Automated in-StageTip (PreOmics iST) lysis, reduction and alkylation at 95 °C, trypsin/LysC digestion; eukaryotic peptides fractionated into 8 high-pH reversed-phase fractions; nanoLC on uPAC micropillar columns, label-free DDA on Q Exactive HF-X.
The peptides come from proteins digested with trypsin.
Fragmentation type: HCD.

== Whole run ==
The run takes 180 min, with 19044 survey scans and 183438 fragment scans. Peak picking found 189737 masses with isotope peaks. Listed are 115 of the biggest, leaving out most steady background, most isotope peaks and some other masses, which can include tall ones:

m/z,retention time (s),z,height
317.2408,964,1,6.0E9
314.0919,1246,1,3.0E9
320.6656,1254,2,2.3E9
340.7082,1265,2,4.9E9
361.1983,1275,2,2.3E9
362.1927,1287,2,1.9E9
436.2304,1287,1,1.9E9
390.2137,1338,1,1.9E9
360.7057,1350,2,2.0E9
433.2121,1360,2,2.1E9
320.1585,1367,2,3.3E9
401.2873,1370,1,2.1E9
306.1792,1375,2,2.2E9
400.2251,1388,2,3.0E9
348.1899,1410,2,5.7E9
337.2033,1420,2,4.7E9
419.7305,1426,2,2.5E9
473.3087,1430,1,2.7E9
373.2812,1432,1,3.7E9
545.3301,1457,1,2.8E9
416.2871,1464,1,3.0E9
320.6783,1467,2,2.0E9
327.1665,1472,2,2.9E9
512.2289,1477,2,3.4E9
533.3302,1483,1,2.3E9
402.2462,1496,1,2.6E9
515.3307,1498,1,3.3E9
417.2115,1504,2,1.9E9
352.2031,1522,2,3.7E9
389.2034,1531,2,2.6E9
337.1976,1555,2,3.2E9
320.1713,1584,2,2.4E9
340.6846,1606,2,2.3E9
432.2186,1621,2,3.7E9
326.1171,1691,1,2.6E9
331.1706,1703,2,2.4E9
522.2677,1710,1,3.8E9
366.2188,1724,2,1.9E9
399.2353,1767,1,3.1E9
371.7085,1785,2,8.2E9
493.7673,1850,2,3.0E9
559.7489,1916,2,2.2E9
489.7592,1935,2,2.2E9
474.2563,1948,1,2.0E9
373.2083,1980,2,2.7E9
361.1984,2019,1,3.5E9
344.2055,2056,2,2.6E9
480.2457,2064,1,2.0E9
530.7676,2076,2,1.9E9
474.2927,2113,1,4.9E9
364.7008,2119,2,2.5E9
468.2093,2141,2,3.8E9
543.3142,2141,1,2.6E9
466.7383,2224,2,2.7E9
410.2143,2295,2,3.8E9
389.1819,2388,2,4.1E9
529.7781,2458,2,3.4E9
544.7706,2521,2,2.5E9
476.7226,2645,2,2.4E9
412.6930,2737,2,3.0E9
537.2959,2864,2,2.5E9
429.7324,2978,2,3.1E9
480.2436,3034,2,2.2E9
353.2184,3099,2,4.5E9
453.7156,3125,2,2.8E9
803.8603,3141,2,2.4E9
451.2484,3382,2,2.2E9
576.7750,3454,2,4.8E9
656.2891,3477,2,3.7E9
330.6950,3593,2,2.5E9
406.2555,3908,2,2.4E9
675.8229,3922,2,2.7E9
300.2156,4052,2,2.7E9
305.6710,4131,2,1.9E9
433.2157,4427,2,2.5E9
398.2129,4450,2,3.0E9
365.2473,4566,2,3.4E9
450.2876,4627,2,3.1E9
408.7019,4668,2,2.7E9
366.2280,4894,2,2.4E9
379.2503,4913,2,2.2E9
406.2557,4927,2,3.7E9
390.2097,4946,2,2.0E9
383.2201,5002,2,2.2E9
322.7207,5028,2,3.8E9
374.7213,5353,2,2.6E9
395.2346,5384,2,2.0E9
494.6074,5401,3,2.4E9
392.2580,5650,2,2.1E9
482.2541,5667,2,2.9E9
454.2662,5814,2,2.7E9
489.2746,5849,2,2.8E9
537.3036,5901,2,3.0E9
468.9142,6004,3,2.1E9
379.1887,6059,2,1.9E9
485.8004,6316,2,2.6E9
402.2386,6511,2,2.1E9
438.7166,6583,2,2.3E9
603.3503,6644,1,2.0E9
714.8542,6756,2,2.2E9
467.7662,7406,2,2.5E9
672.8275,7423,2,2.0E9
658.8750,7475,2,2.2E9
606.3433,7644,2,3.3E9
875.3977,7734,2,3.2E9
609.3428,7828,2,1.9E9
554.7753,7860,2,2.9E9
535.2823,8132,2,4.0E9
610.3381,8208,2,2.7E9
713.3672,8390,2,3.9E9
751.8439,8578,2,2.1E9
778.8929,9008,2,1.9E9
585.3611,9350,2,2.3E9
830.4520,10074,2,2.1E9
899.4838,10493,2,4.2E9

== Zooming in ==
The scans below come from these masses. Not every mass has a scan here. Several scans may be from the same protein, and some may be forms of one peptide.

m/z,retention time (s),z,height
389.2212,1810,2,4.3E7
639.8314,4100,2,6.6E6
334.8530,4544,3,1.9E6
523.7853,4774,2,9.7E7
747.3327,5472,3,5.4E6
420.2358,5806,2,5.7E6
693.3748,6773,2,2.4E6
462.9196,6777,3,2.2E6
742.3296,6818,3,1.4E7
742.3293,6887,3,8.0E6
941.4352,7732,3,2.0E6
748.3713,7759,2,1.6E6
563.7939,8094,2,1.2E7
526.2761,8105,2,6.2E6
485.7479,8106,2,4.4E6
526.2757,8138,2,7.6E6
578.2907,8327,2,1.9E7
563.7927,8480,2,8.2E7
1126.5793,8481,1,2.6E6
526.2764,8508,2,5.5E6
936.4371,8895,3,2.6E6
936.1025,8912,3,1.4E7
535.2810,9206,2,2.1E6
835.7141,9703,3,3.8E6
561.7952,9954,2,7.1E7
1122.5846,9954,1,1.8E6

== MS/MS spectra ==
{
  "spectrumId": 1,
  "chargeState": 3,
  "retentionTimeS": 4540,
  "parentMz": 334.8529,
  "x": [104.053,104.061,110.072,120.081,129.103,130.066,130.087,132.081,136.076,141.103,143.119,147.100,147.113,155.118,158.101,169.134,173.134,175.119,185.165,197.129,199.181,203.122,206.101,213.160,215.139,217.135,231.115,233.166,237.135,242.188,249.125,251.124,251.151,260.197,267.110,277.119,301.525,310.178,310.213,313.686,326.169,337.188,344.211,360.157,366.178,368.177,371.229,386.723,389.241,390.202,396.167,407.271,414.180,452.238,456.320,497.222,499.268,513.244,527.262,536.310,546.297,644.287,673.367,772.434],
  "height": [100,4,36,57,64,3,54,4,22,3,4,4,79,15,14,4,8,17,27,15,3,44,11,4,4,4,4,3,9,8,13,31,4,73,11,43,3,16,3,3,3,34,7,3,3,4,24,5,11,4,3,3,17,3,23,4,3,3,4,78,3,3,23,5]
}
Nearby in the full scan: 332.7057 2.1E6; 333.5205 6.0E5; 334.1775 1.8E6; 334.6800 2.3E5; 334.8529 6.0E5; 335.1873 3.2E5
Explained peaks: y(1)+ = 147.11, y(2)+ = 260.20, y(3)+ = 407.27, y(4)+ = 536.31, y(5)+ = 673.37, y(5)++ = 337.19, y(6)+ = 772.43, y(6)++ = 386.72, y(7)++ = 452.24, b(2)+ = 231.12, y(1)-H2O+ = 129.10, y(1)-NH3+ = 130.09, y(2)-H2O+ = 242.19, a(2)+ = 203.12, int(VH) = 237.14, int(EF-CO) = 249.13, int(HE) = 267.11, int(EF) = 277.12, int(VHE) = 366.18, int(MVH) = 368.18, int(EFI) = 390.20, int(HEF-H2O) = 396.17, int(HEF) = 414.18, int(MVHE) = 497.22, int(VHEF) = 513.24, int(HEFI) = 527.26, Imm-M = 104.05, Imm-H = 110.07, Imm-F = 120.08
What it could be: {"VMVHEFIK": "confident, 99%"}
Source protein: Apolipoprotein B (APOB, E1BNR0, Bos taurus)

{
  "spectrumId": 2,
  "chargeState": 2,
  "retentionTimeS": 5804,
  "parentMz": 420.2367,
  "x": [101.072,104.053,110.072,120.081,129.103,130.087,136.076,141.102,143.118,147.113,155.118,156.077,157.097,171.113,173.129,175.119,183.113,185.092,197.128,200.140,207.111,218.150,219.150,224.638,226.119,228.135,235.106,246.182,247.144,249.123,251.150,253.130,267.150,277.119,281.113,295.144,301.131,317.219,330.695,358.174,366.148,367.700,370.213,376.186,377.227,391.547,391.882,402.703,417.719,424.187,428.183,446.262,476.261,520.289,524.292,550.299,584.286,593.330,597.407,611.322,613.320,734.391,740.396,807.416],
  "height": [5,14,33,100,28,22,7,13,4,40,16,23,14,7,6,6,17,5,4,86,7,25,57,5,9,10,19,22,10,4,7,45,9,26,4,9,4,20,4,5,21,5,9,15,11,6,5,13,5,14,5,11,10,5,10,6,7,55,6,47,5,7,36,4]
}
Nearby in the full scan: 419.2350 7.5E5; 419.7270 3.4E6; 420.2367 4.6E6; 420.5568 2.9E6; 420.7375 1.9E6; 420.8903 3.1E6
Explained peaks: y(1)+ = 147.11, y(2)+ = 218.15, y(3)+ = 317.22, y(4)+ = 446.26, y(5)+ = 593.33, y(6)+ = 740.40, b(2)+ = 247.14, y(1)-H2O+ = 129.10, y(1)-NH3+ = 130.09, y(2)-H2O+ = 200.14, a(2)+ = 219.15, int(FEV-H2O) = 358.17, int(FEV) = 376.19, int(FFE) = 424.19, Imm-F = 120.08
What it could be: {"VFFEVAK": "possible, 55%", "FVFEAVK": "possible, 45%"}
Source protein: G2/mitotic-specific cyclin-B3 (CCNB3, P39963), if the peptide is right

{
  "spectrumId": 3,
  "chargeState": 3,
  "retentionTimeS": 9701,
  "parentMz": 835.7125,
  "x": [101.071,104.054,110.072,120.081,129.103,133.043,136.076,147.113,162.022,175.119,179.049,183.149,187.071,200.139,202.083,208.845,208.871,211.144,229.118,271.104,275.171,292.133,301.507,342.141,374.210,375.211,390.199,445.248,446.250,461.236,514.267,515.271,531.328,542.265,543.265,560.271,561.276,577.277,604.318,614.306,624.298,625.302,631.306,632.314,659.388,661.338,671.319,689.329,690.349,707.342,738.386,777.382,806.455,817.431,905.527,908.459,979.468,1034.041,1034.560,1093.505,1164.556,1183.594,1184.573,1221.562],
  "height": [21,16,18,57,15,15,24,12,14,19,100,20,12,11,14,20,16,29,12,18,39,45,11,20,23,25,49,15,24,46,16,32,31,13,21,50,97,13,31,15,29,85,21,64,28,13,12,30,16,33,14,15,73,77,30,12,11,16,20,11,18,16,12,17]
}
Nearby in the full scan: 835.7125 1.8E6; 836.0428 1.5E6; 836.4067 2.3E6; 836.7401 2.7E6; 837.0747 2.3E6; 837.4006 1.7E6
Explained peaks: y(1)+ = 179.05, y(2)+ = 292.13, b(6)+ = 577.28, b(7)+ = 690.35, b(8)+ = 777.38, b(10)+ = 979.47, b(11)+ = 1093.51, b(12)+ = 1164.56, b(13)+ = 1221.56, Imm-Q = 101.07, Imm-M = 104.05, Imm-H = 110.07, Imm-F = 120.08, Imm-C(cam) = 133.04
What it could be: {"HEGPGVLSMANAGPNTNGSQFFIC[Carbamidomethyl]": "probable, 90%"}
Source protein: a variant or close relative of Peptidyl-prolyl cis-trans isomerase (D0EKR3)

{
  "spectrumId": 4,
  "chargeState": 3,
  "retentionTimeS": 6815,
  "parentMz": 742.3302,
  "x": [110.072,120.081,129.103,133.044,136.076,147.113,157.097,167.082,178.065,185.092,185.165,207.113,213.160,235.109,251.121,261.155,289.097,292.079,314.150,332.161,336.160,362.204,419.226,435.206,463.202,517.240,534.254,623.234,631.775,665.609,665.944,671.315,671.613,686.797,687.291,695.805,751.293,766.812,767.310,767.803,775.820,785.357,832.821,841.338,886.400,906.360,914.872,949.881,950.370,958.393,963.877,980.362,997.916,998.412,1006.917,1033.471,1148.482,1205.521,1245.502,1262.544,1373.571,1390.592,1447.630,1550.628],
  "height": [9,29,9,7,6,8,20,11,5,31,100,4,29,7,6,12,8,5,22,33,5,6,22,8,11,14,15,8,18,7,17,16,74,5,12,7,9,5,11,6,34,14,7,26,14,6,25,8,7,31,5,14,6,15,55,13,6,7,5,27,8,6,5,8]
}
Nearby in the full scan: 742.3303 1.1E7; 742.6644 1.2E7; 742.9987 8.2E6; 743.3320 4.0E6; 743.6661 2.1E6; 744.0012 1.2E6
Explained peaks: y(1)+ = 147.11, y(3)+ = 261.16, y(4)+ = 362.20, y(5)+ = 419.23, y(6)+ = 534.25, y(7)+ = 671.32, y(7)++ = 336.16, y(8)+ = 785.36, y(9)+ = 886.40, y(10)+ = 1033.47, y(10)++ = 517.24, y(12)+ = 1205.52, y(13)+ = 1262.54, y(13)++ = 631.78, y(14)+ = 1390.59, y(14)++ = 695.81, y(15)+ = 1550.63, y(15)++ = 775.82, y(16)++ = 841.34, y(17)++ = 914.87, y(18)++ = 958.39, y(19)++ = 1006.92, y(19)+++ = 671.61, b(2)+ = 213.16, y(1)-H2O+ = 129.10, y(14)-NH3+ = 1373.57, y(14)-H2O++ = 686.80, y(14)-NH3++ = 687.29, y(15)-H2O++ = 766.81, y(15)-NH3++ = 767.31, y(16)-NH3++ = 832.82, y(17)-NH3++ = 906.36, y(18)-NH3++ = 949.88, y(19)-H2O++ = 997.92, y(19)-NH3++ = 998.41, a(2)+ = 185.17, int(PS-CO) = 157.10, int(PS-H2O) = 167.08, int(PS) = 185.09, int(SF-CO) = 207.11, int(SF) = 235.11, int(C[Carbamidomethyl]Q) = 289.10, int(MC[Carbamidomethyl]) = 292.08, int(PSF-H2O) = 314.15, int(PSF) = 332.16, int(PSFM) = 463.20, int(PSFMC[Carbamidomethyl]) = 623.23, int(PSFMC[Carbamidomethyl]Q) = 751.29, Imm-H = 110.07, Imm-F = 120.08, Imm-C(cam) = 133.04
What it could be: {"VIPSFMC[Carbamidomethyl]QGGDFTNHN[Deamidated]GTGGK": "confident, 99%"}
Source protein: a variant or close relative of Peptidyl-prolyl cis-trans isomerase (D0EKR3)

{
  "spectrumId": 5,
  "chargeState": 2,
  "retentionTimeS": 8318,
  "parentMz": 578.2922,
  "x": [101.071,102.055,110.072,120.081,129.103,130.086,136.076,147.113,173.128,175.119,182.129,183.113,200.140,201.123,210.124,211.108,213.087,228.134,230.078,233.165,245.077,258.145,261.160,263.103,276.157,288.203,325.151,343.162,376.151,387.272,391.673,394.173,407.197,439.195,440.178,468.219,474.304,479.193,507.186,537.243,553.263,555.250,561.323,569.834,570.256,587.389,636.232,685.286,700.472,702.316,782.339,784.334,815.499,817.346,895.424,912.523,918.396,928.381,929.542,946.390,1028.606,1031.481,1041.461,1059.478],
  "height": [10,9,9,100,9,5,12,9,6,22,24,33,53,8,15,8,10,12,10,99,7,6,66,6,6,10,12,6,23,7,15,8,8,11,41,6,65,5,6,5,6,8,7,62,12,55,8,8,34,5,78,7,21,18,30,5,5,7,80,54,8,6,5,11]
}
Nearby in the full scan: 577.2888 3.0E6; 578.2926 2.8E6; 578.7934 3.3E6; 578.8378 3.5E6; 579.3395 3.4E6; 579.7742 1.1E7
Explained peaks: y(1)+ = 147.11, y(2)+ = 276.16, y(3)+ = 407.20, y(4)+ = 570.26, y(5)+ = 685.29, y(6)+ = 782.34, y(6)++ = 391.67, y(7)+ = 895.42, b(2)+ = 261.16, y(1)-H2O+ = 129.10, y(1)-NH3+ = 130.09, y(2)-H2O+ = 258.15, a(2)+ = 233.17, int(PDY) = 376.15, int(PDYME) = 636.23, Imm-E = 102.06, Imm-F = 120.08, Imm-Y = 136.08
What it could be: {"FLLPDYMEK": "confident, 99%"}
Source protein: G2/mitotic-specific cyclin-B3 (CCNB3, P39963)
Likely co-fragmented peptide: QVNDLISVLR, 2+, precursor 578.84. Ions: y(1)+ = 175.12, b(2)+ = 228.13, y(2)+ = 288.20, y(3)+ = 387.27, y(4)+ = 474.30, y(5)+ = 587.39, y(6)+ = 700.47, y(7)+ = 815.50, y(8)+ = 929.54, y(9)+ = 1028.61

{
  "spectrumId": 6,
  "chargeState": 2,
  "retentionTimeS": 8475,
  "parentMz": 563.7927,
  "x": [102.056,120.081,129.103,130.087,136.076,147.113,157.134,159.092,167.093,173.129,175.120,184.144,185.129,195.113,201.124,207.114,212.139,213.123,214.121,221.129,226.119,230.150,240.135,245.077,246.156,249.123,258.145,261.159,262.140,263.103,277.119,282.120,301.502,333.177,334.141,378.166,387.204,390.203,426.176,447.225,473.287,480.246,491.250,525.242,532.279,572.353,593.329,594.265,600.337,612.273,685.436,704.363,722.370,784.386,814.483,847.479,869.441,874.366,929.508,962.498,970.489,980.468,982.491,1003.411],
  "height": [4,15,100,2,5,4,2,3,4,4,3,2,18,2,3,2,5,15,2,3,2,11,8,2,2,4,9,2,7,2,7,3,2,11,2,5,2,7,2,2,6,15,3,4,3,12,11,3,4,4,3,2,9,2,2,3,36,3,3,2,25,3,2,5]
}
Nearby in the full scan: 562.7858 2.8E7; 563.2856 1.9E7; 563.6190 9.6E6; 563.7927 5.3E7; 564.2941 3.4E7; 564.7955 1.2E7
Explained peaks: y(1)+ = 147.11, y(2)+ = 262.14, y(3)+ = 333.18, y(4)+ = 480.25, y(5)+ = 593.33, y(6)+ = 722.37, y(7)+ = 869.44, y(8)+ = 970.49, b(2)+ = 258.15, b(8)+ = 980.47, y(1)-NH3+ = 130.09, y(6)-H2O+ = 704.36, b(2)-H2O+ = 240.14, b(3)-H2O+ = 387.20, a(1)+ = 129.10, a(2)+ = 230.15, int(TF-CO) = 221.13, int(TF) = 249.12, int(LF) = 261.16, int(FE) = 277.12, int(FAD) = 334.14, int(TFE) = 378.17, int(FEL) = 390.20, int(LFAD) = 447.23, int(TFEL) = 491.25, Imm-E = 102.06, Imm-F = 120.08
What it could be: {"[Carbamidomethyl]-VTFELFADK": "probable, 85%", "another sequence or form": "unlikely, 15%"}
Source protein: Peptidyl-prolyl cis-trans isomerase (D0EKR3)

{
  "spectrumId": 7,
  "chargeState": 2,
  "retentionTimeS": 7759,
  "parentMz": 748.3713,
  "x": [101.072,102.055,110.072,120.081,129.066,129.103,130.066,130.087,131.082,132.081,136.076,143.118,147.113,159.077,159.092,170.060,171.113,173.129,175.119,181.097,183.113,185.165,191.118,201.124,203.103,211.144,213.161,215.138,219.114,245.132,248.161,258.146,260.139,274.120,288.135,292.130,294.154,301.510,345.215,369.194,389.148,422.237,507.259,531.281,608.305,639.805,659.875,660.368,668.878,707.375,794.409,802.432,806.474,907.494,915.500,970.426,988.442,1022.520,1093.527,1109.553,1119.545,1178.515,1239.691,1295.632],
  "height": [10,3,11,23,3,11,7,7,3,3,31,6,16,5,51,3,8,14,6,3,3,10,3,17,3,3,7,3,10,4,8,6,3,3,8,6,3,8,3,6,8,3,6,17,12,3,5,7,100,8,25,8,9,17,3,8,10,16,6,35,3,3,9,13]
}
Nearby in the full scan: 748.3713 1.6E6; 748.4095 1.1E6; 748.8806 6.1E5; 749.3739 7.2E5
Explained peaks: y(1)+ = 147.11, y(2)+ = 248.16, y(4)+ = 507.26, y(5)+ = 608.31, y(6)+ = 707.38, y(7)+ = 794.41, y(8)+ = 907.49, y(9)+ = 1022.52, y(10)+ = 1109.55, y(11)+ = 1295.63, b(2)+ = 201.12, y(1)-H2O+ = 129.10, y(1)-NH3+ = 130.09, y(11)-NH3++ = 639.81, b(2)-H2O+ = 183.11, b(3)-H2O+ = 369.19, a(2)+ = 173.13, int(WSD) = 389.15, Imm-W = 159.09
What it could be: {"VTWSDLSVTC[Carbamidomethyl]VTK": "probable, 90%"}
Source protein: Zinc finger CCHC-type containing 2 (ZCCHC2, A0A8V0YD77)

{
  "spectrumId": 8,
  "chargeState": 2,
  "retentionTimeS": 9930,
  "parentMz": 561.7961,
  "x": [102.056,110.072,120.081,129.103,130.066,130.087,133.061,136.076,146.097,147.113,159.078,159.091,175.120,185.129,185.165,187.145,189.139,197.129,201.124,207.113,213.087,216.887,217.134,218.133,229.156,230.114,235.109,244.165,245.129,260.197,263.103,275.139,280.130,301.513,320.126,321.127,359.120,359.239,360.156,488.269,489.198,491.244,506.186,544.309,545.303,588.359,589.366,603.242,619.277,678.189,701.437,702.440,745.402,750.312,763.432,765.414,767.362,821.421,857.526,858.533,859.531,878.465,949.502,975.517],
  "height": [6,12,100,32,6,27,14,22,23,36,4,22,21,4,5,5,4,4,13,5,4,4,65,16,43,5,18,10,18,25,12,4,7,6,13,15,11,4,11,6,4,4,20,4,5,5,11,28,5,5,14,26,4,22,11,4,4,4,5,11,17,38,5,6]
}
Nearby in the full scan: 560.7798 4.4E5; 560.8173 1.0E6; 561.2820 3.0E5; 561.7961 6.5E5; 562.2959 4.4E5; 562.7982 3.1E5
Explained peaks: y(1)+ = 147.11, y(2)+ = 260.20, y(6)+ = 763.43, y(7)+ = 878.47, y(8)+ = 975.52, b(2)+ = 245.13, b(3)+ = 360.16, b(4)+ = 489.20, b(5)+ = 603.24, b(6)+ = 750.31, y(1)-H2O+ = 129.10, y(1)-NH3+ = 130.09, a(2)+ = 217.13, int(PD) = 213.09, int(DEN) = 359.12, int(DENF) = 506.19, Imm-E = 102.06, Imm-F = 120.08
What it could be: {"FPDENFLLK": "confident, 99%"}
Source protein: a variant or close relative of Peptidyl-prolyl cis-trans isomerase (D0EKR3)

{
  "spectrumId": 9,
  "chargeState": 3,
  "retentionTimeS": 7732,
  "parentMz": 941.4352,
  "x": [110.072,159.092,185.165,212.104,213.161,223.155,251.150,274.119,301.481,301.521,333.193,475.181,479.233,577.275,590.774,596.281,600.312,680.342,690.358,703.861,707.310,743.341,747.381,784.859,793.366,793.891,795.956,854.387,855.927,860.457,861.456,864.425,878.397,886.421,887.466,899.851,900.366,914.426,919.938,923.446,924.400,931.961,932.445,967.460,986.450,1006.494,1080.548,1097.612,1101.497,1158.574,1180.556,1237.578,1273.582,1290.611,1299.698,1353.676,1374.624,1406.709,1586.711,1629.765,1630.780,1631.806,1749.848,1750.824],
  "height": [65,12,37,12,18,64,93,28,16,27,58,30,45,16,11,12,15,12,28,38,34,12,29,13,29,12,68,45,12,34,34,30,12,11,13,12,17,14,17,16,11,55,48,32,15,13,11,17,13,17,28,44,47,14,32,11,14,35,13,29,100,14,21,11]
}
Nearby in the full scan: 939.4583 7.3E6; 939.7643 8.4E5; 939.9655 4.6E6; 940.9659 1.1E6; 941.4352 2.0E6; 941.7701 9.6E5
Explained peaks: y(4)+ = 479.23, y(10)+ = 1158.57, y(11)+ = 1273.58, y(12)+ = 1374.62, y(14)++ = 793.37, y(17)++ = 914.43, b(6)+ = 577.28, b(7)+ = 690.36, b(12)+ = 1180.56, b(12)++ = 590.77, b(13)+ = 1237.58, y(14)-NH3++ = 784.86, int(GPG) = 212.10, Imm-H = 110.07
What it could be: {"HEGPGVLSM[Oxidation]ANAGPNTN[Deamidated]GSQFFIC[Carbamidomethyl]TAK": "probable, 85%", "another sequence or form": "unlikely, 15%"}
Source protein: a variant or close relative of Peptidyl-prolyl cis-trans isomerase (D0EKR3)

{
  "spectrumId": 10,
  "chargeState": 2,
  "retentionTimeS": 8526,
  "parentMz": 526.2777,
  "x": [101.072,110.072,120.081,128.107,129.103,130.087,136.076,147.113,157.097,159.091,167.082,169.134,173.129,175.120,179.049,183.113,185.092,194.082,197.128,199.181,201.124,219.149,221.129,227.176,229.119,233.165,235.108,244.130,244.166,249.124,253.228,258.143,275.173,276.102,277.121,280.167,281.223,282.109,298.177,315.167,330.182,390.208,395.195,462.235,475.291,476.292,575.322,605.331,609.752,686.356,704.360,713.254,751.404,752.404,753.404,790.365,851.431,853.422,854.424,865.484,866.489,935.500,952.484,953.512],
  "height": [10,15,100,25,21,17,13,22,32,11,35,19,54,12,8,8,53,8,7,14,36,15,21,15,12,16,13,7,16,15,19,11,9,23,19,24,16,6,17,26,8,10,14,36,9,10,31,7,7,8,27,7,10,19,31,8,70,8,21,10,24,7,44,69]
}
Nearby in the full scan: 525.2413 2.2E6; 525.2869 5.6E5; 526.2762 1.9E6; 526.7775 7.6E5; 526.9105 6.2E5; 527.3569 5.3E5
Explained peaks: y(1)+ = 147.11, y(2)+ = 244.13, y(3)+ = 315.17, y(4)+ = 462.24, y(5)+ = 575.32, y(6)+ = 704.36, y(7)+ = 851.43, y(8)+ = 952.48, b(2)+ = 201.12, y(1)-H2O+ = 129.10, y(1)-NH3+ = 130.09, y(6)-H2O+ = 686.36, b(2)-H2O+ = 183.11, b(3)-H2O+ = 330.18, a(2)+ = 173.13, Imm-F = 120.08
What it could be: {"VTFELFAD[Dehydrated]K": "probable, 90%"}
Source protein: Peptidyl-prolyl cis-trans isomerase (D0EKR3)

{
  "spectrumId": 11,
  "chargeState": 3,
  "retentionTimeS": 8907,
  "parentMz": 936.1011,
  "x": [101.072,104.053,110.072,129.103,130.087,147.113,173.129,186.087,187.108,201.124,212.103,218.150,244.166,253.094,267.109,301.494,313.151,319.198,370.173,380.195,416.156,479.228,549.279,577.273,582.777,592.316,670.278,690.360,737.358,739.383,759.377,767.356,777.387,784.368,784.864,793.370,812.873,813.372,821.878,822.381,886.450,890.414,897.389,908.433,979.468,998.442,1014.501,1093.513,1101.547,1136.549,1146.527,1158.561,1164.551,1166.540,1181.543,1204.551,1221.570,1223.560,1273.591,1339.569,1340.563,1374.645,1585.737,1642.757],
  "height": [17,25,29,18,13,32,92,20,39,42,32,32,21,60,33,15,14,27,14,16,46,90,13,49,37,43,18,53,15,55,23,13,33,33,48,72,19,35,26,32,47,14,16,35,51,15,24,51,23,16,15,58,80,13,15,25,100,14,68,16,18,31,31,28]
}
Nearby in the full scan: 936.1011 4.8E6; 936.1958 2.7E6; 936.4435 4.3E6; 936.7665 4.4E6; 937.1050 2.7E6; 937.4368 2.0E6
Against scan 9, this peptide measures about 16.00 Da lighter. Recurring here: scan 9's b(6)+, b(7)+, y(4)+, y(10)+, y(11)+, y(12)+ and y(14)++. Shifted by that mass, divided by the ion's charge: scan 9's b(12)+ to 1164.55, b(12)++ to 582.78, b(13)+ to 1221.57.
Explained peaks: y(1)+ = 147.11, y(2)+ = 218.15, y(3)+ = 319.20, y(4)+ = 479.23, y(5)+ = 592.32, y(6)+ = 739.38, y(7)+ = 886.45, y(8)+ = 1014.50, y(9)+ = 1101.55, y(10)+ = 1158.56, y(11)+ = 1273.59, y(12)+ = 1374.65, y(14)+ = 1585.74, y(14)++ = 793.37, y(15)+ = 1642.76, y(15)++ = 821.88, b(2)+ = 267.11, b(6)+ = 577.27, b(7)+ = 690.36, b(8)+ = 777.39, b(9)+ = 908.43, b(10)+ = 979.47, b(11)+ = 1093.51, b(12)+ = 1164.55, b(12)++ = 582.78, b(13)+ = 1221.57, b(16)++ = 767.36, y(1)-H2O+ = 129.10, y(1)-NH3+ = 130.09, y(2)-NH3+ = 201.12, y(14)-H2O++ = 784.37, y(14)-NH3++ = 784.86, y(15)-H2O++ = 812.87, y(15)-NH3++ = 813.37, b(8)-H2O+ = 759.38, b(8)-H2O++ = 380.20, b(9)-H2O+ = 890.41, b(12)-H2O+ = 1146.53, b(13)-NH3+ = 1204.55, a(6)+ = 549.28, a(12)+ = 1136.55, int(AN) = 186.09, int(PN) = 212.10, int(PNT) = 313.15, int(GPNT) = 370.17, Imm-Q = 101.07, Imm-M = 104.05, Imm-H = 110.07, y(15)++ isotope = 822.38
What it could be: {"HEGPGVLSMANAGPNTN[Deamidated]GSQFFIC[Carbamidomethyl]TAK": "confident, 99%"}
Source protein: a variant or close relative of Peptidyl-prolyl cis-trans isomerase (D0EKR3)

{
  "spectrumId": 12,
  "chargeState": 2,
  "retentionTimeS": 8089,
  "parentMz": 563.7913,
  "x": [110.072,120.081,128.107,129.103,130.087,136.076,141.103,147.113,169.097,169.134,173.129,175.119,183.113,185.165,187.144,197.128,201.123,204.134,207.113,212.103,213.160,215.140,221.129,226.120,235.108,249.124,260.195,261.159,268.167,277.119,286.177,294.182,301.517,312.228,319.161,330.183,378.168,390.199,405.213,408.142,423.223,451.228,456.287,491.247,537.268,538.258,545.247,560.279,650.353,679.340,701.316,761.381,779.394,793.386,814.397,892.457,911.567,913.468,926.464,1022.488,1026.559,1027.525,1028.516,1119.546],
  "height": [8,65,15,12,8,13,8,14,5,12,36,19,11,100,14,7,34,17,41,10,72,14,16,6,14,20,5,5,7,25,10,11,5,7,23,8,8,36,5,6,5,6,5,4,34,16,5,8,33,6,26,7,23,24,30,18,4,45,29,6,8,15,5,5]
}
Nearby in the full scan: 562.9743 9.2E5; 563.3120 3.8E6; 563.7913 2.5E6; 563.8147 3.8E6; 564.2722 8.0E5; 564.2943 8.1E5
Relative to scan 10, the neutral mass is about 75.03 Da heavier. The peaks in common include that scan's b(2)+ and y(1)+. Shifted by that mass: that scan's y(2)+ to 319.16, y(3)+ to 390.20, y(4)+ to 537.27, y(5)+ to 650.35, y(6)+ to 779.39.
Explained peaks: y(1)+ = 147.11, y(2)+ = 319.16, y(3)+ = 390.20, y(4)+ = 537.27, y(5)+ = 650.35, y(6)+ = 779.39, y(7)+ = 926.46, b(2)+ = 201.12, y(1)-H2O+ = 129.10, y(1)-NH3+ = 130.09, y(6)-H2O+ = 761.38, b(2)-H2O+ = 183.11, b(3)-H2O+ = 330.18, a(2)+ = 173.13, int(TFE) = 378.17, Imm-F = 120.08
What it could be: {"VTFELFAD[Carbamidomethyl]K": "likely, 75%", "another sequence or form": "unlikely, 25%"}
Source protein: Peptidyl-prolyl cis-trans isomerase (D0EKR3), if the peptide is right

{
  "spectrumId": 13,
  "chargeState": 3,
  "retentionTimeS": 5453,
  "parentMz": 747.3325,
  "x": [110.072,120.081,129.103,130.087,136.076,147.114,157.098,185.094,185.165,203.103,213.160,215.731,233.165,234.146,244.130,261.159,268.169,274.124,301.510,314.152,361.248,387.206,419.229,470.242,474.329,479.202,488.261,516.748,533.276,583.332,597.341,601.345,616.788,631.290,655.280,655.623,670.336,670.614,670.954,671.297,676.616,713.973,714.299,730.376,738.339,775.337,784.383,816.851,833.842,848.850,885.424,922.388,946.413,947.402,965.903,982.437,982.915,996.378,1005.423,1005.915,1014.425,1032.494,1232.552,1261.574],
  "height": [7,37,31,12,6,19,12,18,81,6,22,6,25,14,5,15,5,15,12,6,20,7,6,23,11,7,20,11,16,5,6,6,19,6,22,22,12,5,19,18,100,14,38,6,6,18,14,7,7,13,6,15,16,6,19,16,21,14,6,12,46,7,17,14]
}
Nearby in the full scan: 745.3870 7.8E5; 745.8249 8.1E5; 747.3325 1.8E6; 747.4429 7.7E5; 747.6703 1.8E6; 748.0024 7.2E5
Relative to scan 4, the neutral mass is about 15.01 Da heavier. The peaks in common include that scan's b(2)+, y(1)+, y(3)+ and y(5)+. Shifted by that mass, divided by the ion's charge: that scan's y(16)++ to 848.85, y(17)++ to 922.39, y(18)++ to 965.90, y(19)++ to 1014.43.
Explained peaks: y(1)+ = 147.11, y(3)+ = 261.16, y(5)+ = 419.23, y(6)+ = 533.28, y(7)+ = 670.34, y(8)+ = 784.38, y(9)+ = 885.42, y(10)+ = 1032.49, y(10)++ = 516.75, y(13)+ = 1261.57, y(13)++ = 631.29, y(15)++ = 775.34, y(16)++ = 848.85, y(17)++ = 922.39, y(18)++ = 965.90, y(19)++ = 1014.43, b(2)+ = 213.16, y(1)-H2O+ = 129.10, y(1)-NH3+ = 130.09, y(3)-NH3+ = 244.13, y(16)-CH4SO++ = 816.85, y(19)-CH4SO++ = 982.44, y(19)-H2O++ = 1005.42, y(19)-NH3++ = 1005.92, a(2)+ = 185.17, int(PSFM[Oxidation]) = 479.20, Imm-H = 110.07, Imm-F = 120.08
What it could be: {"VIPSFM[Oxidation]C[Carbamidomethyl]QGGDFTNHNGTGGK": "confident, 99%"}
Source protein: a variant or close relative of Peptidyl-prolyl cis-trans isomerase (D0EKR3)

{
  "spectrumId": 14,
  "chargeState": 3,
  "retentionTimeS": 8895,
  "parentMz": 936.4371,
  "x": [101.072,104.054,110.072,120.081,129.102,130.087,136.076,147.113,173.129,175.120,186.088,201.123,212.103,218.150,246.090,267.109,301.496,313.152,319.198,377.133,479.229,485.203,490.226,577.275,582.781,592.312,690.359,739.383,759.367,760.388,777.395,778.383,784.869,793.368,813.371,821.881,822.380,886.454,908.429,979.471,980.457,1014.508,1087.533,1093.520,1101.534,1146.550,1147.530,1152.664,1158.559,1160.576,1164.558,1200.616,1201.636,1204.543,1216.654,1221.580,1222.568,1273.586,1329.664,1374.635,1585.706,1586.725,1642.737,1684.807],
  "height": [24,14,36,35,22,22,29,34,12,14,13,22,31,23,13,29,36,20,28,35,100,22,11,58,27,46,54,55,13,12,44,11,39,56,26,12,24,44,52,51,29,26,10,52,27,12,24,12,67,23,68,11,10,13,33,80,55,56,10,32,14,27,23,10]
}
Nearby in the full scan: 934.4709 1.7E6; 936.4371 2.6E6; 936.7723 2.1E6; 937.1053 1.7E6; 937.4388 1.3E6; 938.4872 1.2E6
Explained peaks: y(1)+ = 147.11, y(2)+ = 218.15, y(3)+ = 319.20, y(4)+ = 479.23, y(5)+ = 592.31, y(6)+ = 739.38, y(7)+ = 886.45, y(8)+ = 1014.51, y(9)+ = 1101.53, y(10)+ = 1158.56, y(11)+ = 1273.59, y(12)+ = 1374.64, y(14)+ = 1585.71, y(14)++ = 793.37, y(15)+ = 1642.74, y(15)++ = 821.88, b(2)+ = 267.11, b(6)+ = 577.28, b(7)+ = 690.36, b(8)+ = 777.40, b(9)+ = 908.43, b(10)+ = 979.47, b(11)+ = 1093.52, b(12)+ = 1164.56, b(12)++ = 582.78, b(13)+ = 1221.58, y(1)-H2O+ = 129.10, y(1)-NH3+ = 130.09, y(2)-NH3+ = 201.12, y(14)-NH3++ = 784.87, y(15)-NH3++ = 813.37, b(8)-H2O+ = 759.37, b(12)-H2O+ = 1146.55, b(12)-NH3+ = 1147.53, b(13)-NH3+ = 1204.54, int(AN) = 186.09, int(PN) = 212.10, int(PNT) = 313.15, int(PNTN[Deamidated]G) = 485.20, Imm-Q = 101.07, Imm-M = 104.05, Imm-H = 110.07, Imm-F = 120.08, y(15)++ isotope = 822.38
What it could be: {"HEGPGVLSMANAGPNTN[Deamidated]GSQFFIC[Carbamidomethyl]TAK via the M+1 peak": "probable, 90%"}
Source protein: a variant or close relative of Peptidyl-prolyl cis-trans isomerase (D0EKR3)

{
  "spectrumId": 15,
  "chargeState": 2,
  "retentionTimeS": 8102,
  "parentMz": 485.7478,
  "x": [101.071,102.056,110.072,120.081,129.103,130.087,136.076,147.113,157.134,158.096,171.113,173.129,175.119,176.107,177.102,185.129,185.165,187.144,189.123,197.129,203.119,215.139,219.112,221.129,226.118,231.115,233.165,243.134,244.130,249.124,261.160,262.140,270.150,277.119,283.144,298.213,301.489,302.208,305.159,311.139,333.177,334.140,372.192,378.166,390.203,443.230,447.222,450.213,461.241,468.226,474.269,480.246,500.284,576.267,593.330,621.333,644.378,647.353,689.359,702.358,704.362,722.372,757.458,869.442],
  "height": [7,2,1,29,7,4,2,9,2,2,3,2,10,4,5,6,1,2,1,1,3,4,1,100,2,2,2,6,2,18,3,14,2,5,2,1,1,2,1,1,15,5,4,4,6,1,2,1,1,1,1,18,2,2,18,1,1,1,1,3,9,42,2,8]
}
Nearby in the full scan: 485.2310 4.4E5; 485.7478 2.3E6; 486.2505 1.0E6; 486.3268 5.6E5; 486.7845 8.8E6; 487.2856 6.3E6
Against scan 6, the neutral mass is about 156.09 Da lighter. Shared peaks include that scan's y(1)+, y(2)+, y(3)+, y(4)+, y(5)+, y(6)+ and y(7)+.
Explained peaks: y(1)+ = 147.11, y(2)+ = 262.14, y(3)+ = 333.18, y(4)+ = 480.25, y(5)+ = 593.33, y(6)+ = 722.37, y(7)+ = 869.44, b(2)+ = 249.12, b(3)+ = 378.17, y(1)-H2O+ = 129.10, y(1)-NH3+ = 130.09, y(2)-H2O+ = 244.13, y(6)-H2O+ = 704.36, b(2)-H2O+ = 231.12, a(2)+ = 221.13, int(EL-CO) = 215.14, int(FA) = 219.11, int(LF-CO) = 233.17, int(EL) = 243.13, int(LF) = 261.16, int(FE) = 277.12, int(FAD) = 334.14, int(FEL-H2O) = 372.19, int(FEL) = 390.20, int(LFAD) = 447.22, int(ELFA) = 461.24, Imm-E = 102.06, Imm-F = 120.08
What it could be: {"TFELFADK": "confident, 99%"}
Source protein: Peptidyl-prolyl cis-trans isomerase (D0EKR3)

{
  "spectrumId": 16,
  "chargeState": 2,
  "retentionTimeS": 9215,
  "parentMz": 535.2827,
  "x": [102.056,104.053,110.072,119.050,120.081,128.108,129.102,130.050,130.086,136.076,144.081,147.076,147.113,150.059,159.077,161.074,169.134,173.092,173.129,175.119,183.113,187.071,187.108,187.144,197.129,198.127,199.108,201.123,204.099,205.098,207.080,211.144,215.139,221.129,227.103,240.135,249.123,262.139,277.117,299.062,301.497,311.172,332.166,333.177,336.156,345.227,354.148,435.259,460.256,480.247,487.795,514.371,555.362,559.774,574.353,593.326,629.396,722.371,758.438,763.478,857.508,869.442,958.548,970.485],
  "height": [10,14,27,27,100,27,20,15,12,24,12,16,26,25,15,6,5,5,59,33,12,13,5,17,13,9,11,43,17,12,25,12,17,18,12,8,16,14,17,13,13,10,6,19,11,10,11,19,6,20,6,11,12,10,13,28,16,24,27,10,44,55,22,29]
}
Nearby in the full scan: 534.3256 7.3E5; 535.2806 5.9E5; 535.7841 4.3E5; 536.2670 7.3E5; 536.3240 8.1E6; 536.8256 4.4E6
Against scan 6, this peptide measures about 57.02 Da lighter. The peaks in common include that scan's y(1)+, y(2)+, y(3)+, y(4)+, y(5)+, y(6)+, y(7)+ and y(8)+. Moved by the same mass: that scan's b(2)+ to 201.12.
Explained peaks: y(1)+ = 147.11, y(2)+ = 262.14, y(3)+ = 333.18, y(4)+ = 480.25, y(5)+ = 593.33, y(6)+ = 722.37, y(7)+ = 869.44, y(8)+ = 970.49, b(2)+ = 201.12, y(1)-H2O+ = 129.10, y(1)-NH3+ = 130.09, b(2)-H2O+ = 183.11, a(2)+ = 173.13, Imm-E = 102.06, Imm-F = 120.08
What it could be: {"VTFELFADK": "confident, 99%"}
Source protein: Peptidyl-prolyl cis-trans isomerase (D0EKR3)

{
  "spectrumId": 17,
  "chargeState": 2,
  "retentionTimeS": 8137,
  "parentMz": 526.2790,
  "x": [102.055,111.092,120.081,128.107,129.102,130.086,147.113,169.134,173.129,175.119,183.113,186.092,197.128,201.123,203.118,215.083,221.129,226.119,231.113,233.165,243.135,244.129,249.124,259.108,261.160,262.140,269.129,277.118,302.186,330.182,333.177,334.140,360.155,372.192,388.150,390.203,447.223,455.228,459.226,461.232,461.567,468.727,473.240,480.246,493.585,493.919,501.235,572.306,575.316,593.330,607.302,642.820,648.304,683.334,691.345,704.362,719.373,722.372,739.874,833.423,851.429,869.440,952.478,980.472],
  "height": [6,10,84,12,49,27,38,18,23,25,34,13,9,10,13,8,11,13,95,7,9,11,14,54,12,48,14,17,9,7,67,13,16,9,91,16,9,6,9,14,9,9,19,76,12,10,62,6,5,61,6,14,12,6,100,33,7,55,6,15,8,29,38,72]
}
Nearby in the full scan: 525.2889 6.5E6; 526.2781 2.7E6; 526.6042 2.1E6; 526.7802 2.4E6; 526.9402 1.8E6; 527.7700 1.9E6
Compared with scan 16, this peptide measures about 18.01 Da lighter. Shared peaks include that scan's y(1)+, y(2)+, y(3)+, y(4)+, y(5)+, y(6)+ and y(7)+. Moved by the same mass: scan 16's b(2)+ to 183.11, y(8)+ to 952.48.
Explained peaks: y(1)+ = 147.11, y(2)+ = 262.14, y(3)+ = 333.18, y(4)+ = 480.25, y(5)+ = 593.33, y(6)+ = 722.37, y(7)+ = 869.44, y(8)+ = 952.48, b(2)+ = 183.11, b(3)+ = 330.18, b(4)+ = 459.23, b(5)+ = 572.31, b(6)+ = 719.37, y(1)-H2O+ = 129.10, y(1)-NH3+ = 130.09, y(2)-H2O+ = 244.13, y(5)-H2O+ = 575.32, y(6)-H2O+ = 704.36, y(7)-H2O+ = 851.43, a(3)+ = 302.19, int(T[Dehydrated]F-CO) = 203.12, int(T[Dehydrated]F) = 231.11, int(LF-CO) = 233.17, int(EL) = 243.14, int(FE-CO) = 249.12, int(FE-H2O) = 259.11, int(LF) = 261.16, int(FE) = 277.12, int(FAD) = 334.14, int(T[Dehydrated]FE) = 360.16, int(FEL-H2O) = 372.19, int(FEL) = 390.20, int(LFAD) = 447.22, int(T[Dehydrated]FEL) = 473.24, Imm-E = 102.06, Imm-F = 120.08
What it could be: {"VT[Dehydrated]FELFADK": "probable, 85%", "another sequence or form": "unlikely, 15%"}
Source protein: Peptidyl-prolyl cis-trans isomerase (D0EKR3)

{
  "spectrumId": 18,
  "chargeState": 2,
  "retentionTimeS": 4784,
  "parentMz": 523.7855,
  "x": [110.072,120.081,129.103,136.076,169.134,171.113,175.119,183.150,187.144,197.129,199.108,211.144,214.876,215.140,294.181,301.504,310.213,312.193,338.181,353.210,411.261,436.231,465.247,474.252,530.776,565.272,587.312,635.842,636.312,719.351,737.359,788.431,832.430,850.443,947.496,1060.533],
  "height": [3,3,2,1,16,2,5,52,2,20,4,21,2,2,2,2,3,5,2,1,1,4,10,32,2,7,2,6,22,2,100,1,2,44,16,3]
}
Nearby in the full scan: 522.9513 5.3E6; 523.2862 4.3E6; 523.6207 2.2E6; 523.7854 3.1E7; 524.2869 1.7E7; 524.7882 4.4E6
Explained peaks: y(1)+ = 175.12, y(3)+ = 436.23, y(4)+ = 565.27, y(5)+ = 636.31, y(6)+ = 737.36, y(7)+ = 850.44, y(8)+ = 947.50, y(8)++ = 474.25, b(2)+ = 197.13, b(3)+ = 310.21, b(4)+ = 411.26, y(6)-H2O+ = 719.35, y(7)-H2O+ = 832.43, y(8)-H2O++ = 465.25, a(2)+ = 169.13, int(PI-CO) = 183.15, int(IT-CO) = 187.14, int(PI) = 211.14, int(IT) = 215.14, int(PIT-H2O) = 294.18, int(PIT) = 312.19, Imm-F = 120.08
What it could be: {"VPITAENFR": "confident, 99%"}
Source protein: Peptidyl-prolyl cis-trans isomerase (D0EKR3)

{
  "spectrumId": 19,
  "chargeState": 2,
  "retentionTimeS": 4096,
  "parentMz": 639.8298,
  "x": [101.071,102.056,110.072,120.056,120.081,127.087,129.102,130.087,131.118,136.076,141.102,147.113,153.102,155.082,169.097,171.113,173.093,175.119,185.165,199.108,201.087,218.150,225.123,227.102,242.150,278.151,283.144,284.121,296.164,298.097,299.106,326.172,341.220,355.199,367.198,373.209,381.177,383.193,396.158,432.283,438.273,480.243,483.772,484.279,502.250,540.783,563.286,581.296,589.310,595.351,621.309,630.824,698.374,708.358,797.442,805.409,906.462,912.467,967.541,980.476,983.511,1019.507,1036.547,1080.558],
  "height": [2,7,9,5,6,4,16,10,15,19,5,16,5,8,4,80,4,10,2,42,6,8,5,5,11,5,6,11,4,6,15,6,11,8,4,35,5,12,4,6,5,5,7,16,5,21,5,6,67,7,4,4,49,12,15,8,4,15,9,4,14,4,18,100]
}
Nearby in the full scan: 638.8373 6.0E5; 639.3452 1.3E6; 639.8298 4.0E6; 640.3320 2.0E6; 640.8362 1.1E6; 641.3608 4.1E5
Explained peaks: y(1)+ = 147.11, y(3)+ = 373.21, y(4)+ = 502.25, y(6)+ = 698.37, y(7)+ = 797.44, y(8)+ = 912.47, y(9)+ = 983.51, y(10)+ = 1080.56, y(10)++ = 540.78, y(11)++ = 589.31, b(2)+ = 199.11, b(3)+ = 296.16, b(4)+ = 367.20, b(6)+ = 581.30, b(9)+ = 906.46, y(1)-H2O+ = 129.10, y(1)-NH3+ = 130.09, y(3)-H2O+ = 355.20, b(3)-H2O+ = 278.15, b(6)-H2O+ = 563.29, a(2)+ = 171.11, p-H2O++ = 630.82, int(PA-CO) = 141.10, int(PA) = 169.10, int(EP) = 227.10, int(PVE) = 326.17, int(PPAD) = 381.18, int(PADV) = 383.19, int(PPADV) = 480.24, Imm-E = 102.06
What it could be: {"TPPADVPVEPEK": "confident, 99%"}
Source protein: G2/mitotic-specific cyclin-B3 (CCNB3, P39963)

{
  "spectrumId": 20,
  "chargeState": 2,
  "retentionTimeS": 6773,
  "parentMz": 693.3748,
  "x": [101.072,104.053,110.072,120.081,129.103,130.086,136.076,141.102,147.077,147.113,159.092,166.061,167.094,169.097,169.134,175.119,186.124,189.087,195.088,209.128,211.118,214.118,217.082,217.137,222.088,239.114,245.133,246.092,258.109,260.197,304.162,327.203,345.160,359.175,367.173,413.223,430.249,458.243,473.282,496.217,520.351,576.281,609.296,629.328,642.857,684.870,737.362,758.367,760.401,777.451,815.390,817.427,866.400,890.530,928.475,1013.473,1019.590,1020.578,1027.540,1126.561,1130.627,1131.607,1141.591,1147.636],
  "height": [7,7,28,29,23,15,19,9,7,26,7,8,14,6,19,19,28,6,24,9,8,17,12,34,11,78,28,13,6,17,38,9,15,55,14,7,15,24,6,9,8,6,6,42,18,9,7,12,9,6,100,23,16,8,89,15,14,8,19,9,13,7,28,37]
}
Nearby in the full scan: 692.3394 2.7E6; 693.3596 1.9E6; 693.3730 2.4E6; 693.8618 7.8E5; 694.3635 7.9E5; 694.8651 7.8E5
Explained peaks: y(1)+ = 147.11, y(2)+ = 260.20, y(4)+ = 520.35, y(6)+ = 777.45, y(7)+ = 890.53, y(8)+ = 1019.59, y(9)+ = 1147.64, y(10)++ = 642.86, b(2)+ = 239.11, b(3)+ = 367.17, b(4)+ = 496.22, b(5)+ = 609.30, b(6)+ = 737.36, b(7)+ = 866.40, b(8)+ = 1013.47, b(9)+ = 1126.56, y(1)-H2O+ = 129.10, y(1)-NH3+ = 130.09, a(2)+ = 211.12, p-NH3++ = 684.87, Imm-Q = 101.07, Imm-H = 110.07, Imm-F = 120.08
What it could be: {"THQELQEFLLK": "confident, 99%"}
Source protein: Zinc finger CCHC-type containing 2 (ZCCHC2, A0A8V0YD77)

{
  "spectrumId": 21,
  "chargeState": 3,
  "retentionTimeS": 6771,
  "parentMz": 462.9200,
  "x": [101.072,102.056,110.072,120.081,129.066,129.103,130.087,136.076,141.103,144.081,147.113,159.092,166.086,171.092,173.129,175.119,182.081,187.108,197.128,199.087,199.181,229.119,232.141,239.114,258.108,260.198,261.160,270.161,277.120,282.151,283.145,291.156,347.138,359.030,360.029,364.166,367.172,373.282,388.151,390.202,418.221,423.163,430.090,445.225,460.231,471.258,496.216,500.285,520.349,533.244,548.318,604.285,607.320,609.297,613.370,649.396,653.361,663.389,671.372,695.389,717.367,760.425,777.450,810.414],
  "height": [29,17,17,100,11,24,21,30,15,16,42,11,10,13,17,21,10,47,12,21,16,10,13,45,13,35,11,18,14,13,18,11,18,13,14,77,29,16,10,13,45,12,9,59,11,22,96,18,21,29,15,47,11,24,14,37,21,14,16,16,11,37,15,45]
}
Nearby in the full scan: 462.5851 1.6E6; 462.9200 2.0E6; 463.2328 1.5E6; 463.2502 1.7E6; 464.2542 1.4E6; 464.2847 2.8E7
Explained peaks: y(1)+ = 147.11, y(2)+ = 260.20, y(3)+ = 373.28, y(4)+ = 520.35, y(5)+ = 649.40, y(6)+ = 777.45, b(2)+ = 239.11, b(3)+ = 367.17, b(4)+ = 496.22, b(5)+ = 609.30, y(1)-H2O+ = 129.10, y(1)-NH3+ = 130.09, y(6)-NH3+ = 760.43, int(EFL) = 390.20, Imm-Q = 101.07, Imm-E = 102.06, Imm-H = 110.07, Imm-F = 120.08
What it could be: {"THQELQEFLLK via the M+1 peak": "confident, 99%"}
Source protein: Zinc finger CCHC-type containing 2 (ZCCHC2, A0A8V0YD77)

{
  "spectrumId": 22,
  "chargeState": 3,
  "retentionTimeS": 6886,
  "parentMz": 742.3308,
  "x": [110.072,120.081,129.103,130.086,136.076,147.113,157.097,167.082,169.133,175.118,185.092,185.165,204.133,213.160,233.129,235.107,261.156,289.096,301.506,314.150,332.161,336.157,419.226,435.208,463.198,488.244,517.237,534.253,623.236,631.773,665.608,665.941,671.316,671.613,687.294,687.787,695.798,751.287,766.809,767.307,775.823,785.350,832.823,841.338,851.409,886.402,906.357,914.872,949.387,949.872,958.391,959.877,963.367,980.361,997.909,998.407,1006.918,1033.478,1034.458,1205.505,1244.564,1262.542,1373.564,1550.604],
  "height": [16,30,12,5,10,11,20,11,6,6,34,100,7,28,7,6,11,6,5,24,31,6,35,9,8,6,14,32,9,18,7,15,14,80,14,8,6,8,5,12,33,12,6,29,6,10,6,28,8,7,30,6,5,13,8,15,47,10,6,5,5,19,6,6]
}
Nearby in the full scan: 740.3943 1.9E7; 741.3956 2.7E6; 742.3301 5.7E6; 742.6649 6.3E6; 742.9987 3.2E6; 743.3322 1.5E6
Same precursor as scan 4. The peaks in common include scan 4's y(13)++, y(14)++, y(15)++, y(16)++, y(17)++, y(18)++, y(19)++ and y(19)+++.
Explained peaks: y(1)+ = 147.11, y(2)+ = 204.13, y(3)+ = 261.16, y(5)+ = 419.23, y(6)+ = 534.25, y(7)+ = 671.32, y(7)++ = 336.16, y(8)+ = 785.35, y(9)+ = 886.40, y(10)+ = 1033.48, y(10)++ = 517.24, y(12)+ = 1205.51, y(13)+ = 1262.54, y(13)++ = 631.77, y(14)++ = 695.80, y(15)++ = 775.82, y(16)++ = 841.34, y(17)++ = 914.87, y(18)++ = 958.39, y(19)++ = 1006.92, y(19)+++ = 671.61, b(2)+ = 213.16, y(1)-H2O+ = 129.10, y(1)-NH3+ = 130.09, y(14)-NH3+ = 1373.56, y(14)-NH3++ = 687.29, y(15)-H2O++ = 766.81, y(15)-NH3++ = 767.31, y(16)-NH3++ = 832.82, y(17)-NH3++ = 906.36, y(18)-H2O++ = 949.39, y(18)-NH3++ = 949.87, y(19)-H2O++ = 997.91, y(19)-NH3++ = 998.41, a(2)+ = 185.17, int(PS-CO) = 157.10, int(PS-H2O) = 167.08, int(PS) = 185.09, int(SF) = 235.11, int(C[Carbamidomethyl]Q) = 289.10, int(PSF-H2O) = 314.15, int(PSF) = 332.16, int(PSFM) = 463.20, int(PSFMC[Carbamidomethyl]) = 623.24, int(PSFMC[Carbamidomethyl]Q) = 751.29, Imm-H = 110.07, Imm-F = 120.08
What it could be: {"VIPSFMC[Carbamidomethyl]QGGDFTNHN[Deamidated]GTGGK": "confident, 98%"}
Source protein: a variant or close relative of Peptidyl-prolyl cis-trans isomerase (D0EKR3)

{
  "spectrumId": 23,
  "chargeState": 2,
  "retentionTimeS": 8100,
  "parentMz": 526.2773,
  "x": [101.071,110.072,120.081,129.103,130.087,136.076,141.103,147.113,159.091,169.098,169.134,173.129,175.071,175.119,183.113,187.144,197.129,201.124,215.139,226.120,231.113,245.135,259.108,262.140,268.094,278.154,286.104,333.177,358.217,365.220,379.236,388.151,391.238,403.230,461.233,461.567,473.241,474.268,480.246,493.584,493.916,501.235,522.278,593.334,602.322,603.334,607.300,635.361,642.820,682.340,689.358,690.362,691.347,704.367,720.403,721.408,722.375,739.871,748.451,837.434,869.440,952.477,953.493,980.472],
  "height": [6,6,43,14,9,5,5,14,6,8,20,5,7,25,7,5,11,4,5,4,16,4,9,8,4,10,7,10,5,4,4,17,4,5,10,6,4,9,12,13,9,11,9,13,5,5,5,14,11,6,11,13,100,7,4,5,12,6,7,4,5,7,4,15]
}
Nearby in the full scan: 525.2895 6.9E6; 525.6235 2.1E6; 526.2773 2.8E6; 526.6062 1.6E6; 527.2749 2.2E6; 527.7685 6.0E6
The same precursor as scan 17. Shared peaks include that scan's y(1)+, y(2)+, y(3)+, y(4)+, y(5)+, y(6)+, y(7)+ and y(8)+.
Explained peaks: y(1)+ = 147.11, y(2)+ = 262.14, y(3)+ = 333.18, y(4)+ = 480.25, y(5)+ = 593.33, y(6)+ = 722.38, y(7)+ = 869.44, y(8)+ = 952.48, b(2)+ = 183.11, y(1)-H2O+ = 129.10, y(1)-NH3+ = 130.09, y(6)-H2O+ = 704.37, int(T[Dehydrated]FEL) = 473.24, Imm-F = 120.08
What it could be: {"VT[Dehydrated]FELFADK": "probable, 85%", "another sequence or form": "unlikely, 15%"}
Source protein: Peptidyl-prolyl cis-trans isomerase (D0EKR3)

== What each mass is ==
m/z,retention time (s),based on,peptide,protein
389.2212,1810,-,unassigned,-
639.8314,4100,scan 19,TPPADVPVEPEK,CCNB3
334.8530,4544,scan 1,VMVHEFIK,APOB
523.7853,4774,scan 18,VPITAENFR,Peptidyl-prolyl cis-trans isomerase (D0EKR3)
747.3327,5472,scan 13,VIPSFM[Oxidation]C[Carbamidomethyl]QGGDFTNHNGTGGK,a variant or close relative of Peptidyl-prolyl cis-trans isomerase (D0EKR3)
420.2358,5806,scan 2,VFFEVAK (uncertain),"CCNB3, if the peptide is right"
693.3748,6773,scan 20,THQELQEFLLK,ZCCHC2
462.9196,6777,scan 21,THQELQEFLLK via the M+1 peak,ZCCHC2
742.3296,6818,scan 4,VIPSFMC[Carbamidomethyl]QGGDFTNHN[Deamidated]GTGGK,a variant or close relative of Peptidyl-prolyl cis-trans isomerase (D0EKR3)
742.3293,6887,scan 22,VIPSFMC[Carbamidomethyl]QGGDFTNHN[Deamidated]GTGGK,a variant or close relative of Peptidyl-prolyl cis-trans isomerase (D0EKR3)
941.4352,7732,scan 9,HEGPGVLSM[Oxidation]ANAGPNTN[Deamidated]GSQFFIC[Carbamidomethyl]TAK,a variant or close relative of Peptidyl-prolyl cis-trans isomerase (D0EKR3)
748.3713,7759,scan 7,VTWSDLSVTC[Carbamidomethyl]VTK,ZCCHC2
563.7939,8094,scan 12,VTFELFAD[Carbamidomethyl]K (uncertain),"Peptidyl-prolyl cis-trans isomerase (D0EKR3), if the peptide is right"
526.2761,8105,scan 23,VT[Dehydrated]FELFADK,Peptidyl-prolyl cis-trans isomerase (D0EKR3)
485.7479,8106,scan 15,TFELFADK,Peptidyl-prolyl cis-trans isomerase (D0EKR3)
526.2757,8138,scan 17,VT[Dehydrated]FELFADK,Peptidyl-prolyl cis-trans isomerase (D0EKR3)
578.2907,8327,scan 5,FLLPDYMEK,CCNB3
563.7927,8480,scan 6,[Carbamidomethyl]-VTFELFADK,Peptidyl-prolyl cis-trans isomerase (D0EKR3)
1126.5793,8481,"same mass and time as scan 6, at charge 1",[Carbamidomethyl]-VTFELFADK,Peptidyl-prolyl cis-trans isomerase (D0EKR3)
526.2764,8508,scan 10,VTFELFAD[Dehydrated]K,Peptidyl-prolyl cis-trans isomerase (D0EKR3)
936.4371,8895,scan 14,HEGPGVLSMANAGPNTN[Deamidated]GSQFFIC[Carbamidomethyl]TAK via the M+1 peak,a variant or close relative of Peptidyl-prolyl cis-trans isomerase (D0EKR3)
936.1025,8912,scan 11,HEGPGVLSMANAGPNTN[Deamidated]GSQFFIC[Carbamidomethyl]TAK,a variant or close relative of Peptidyl-prolyl cis-trans isomerase (D0EKR3)
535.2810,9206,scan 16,VTFELFADK,Peptidyl-prolyl cis-trans isomerase (D0EKR3)
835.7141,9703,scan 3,HEGPGVLSMANAGPNTNGSQFFIC[Carbamidomethyl],a variant or close relative of Peptidyl-prolyl cis-trans isomerase (D0EKR3)
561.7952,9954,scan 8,FPDENFLLK,a variant or close relative of Peptidyl-prolyl cis-trans isomerase (D0EKR3)
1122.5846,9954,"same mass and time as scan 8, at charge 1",FPDENFLLK,a variant or close relative of Peptidyl-prolyl cis-trans isomerase (D0EKR3)

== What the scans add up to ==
- Scans 3, 4, 6, 8, 9, 10, 11, 13, 14, 15, 16, 17, 18, 22 and 23: 7 peptides of Peptidyl-prolyl cis-trans isomerase (D0EKR3) or of its close relatives. Scan 12 may belong here too.
- Scans 5 and 19: 2 peptides of G2/mitotic-specific cyclin-B3 (CCNB3, P39963). These scans cover residues 104-115 and 161-169 of its 403 residues. Scan 2 may belong here too.
- Scans 7, 20 and 21: 2 peptides of Zinc finger CCHC-type containing 2 (ZCCHC2, A0A8V0YD77). These scans cover residues 253-276 of its 1060 residues.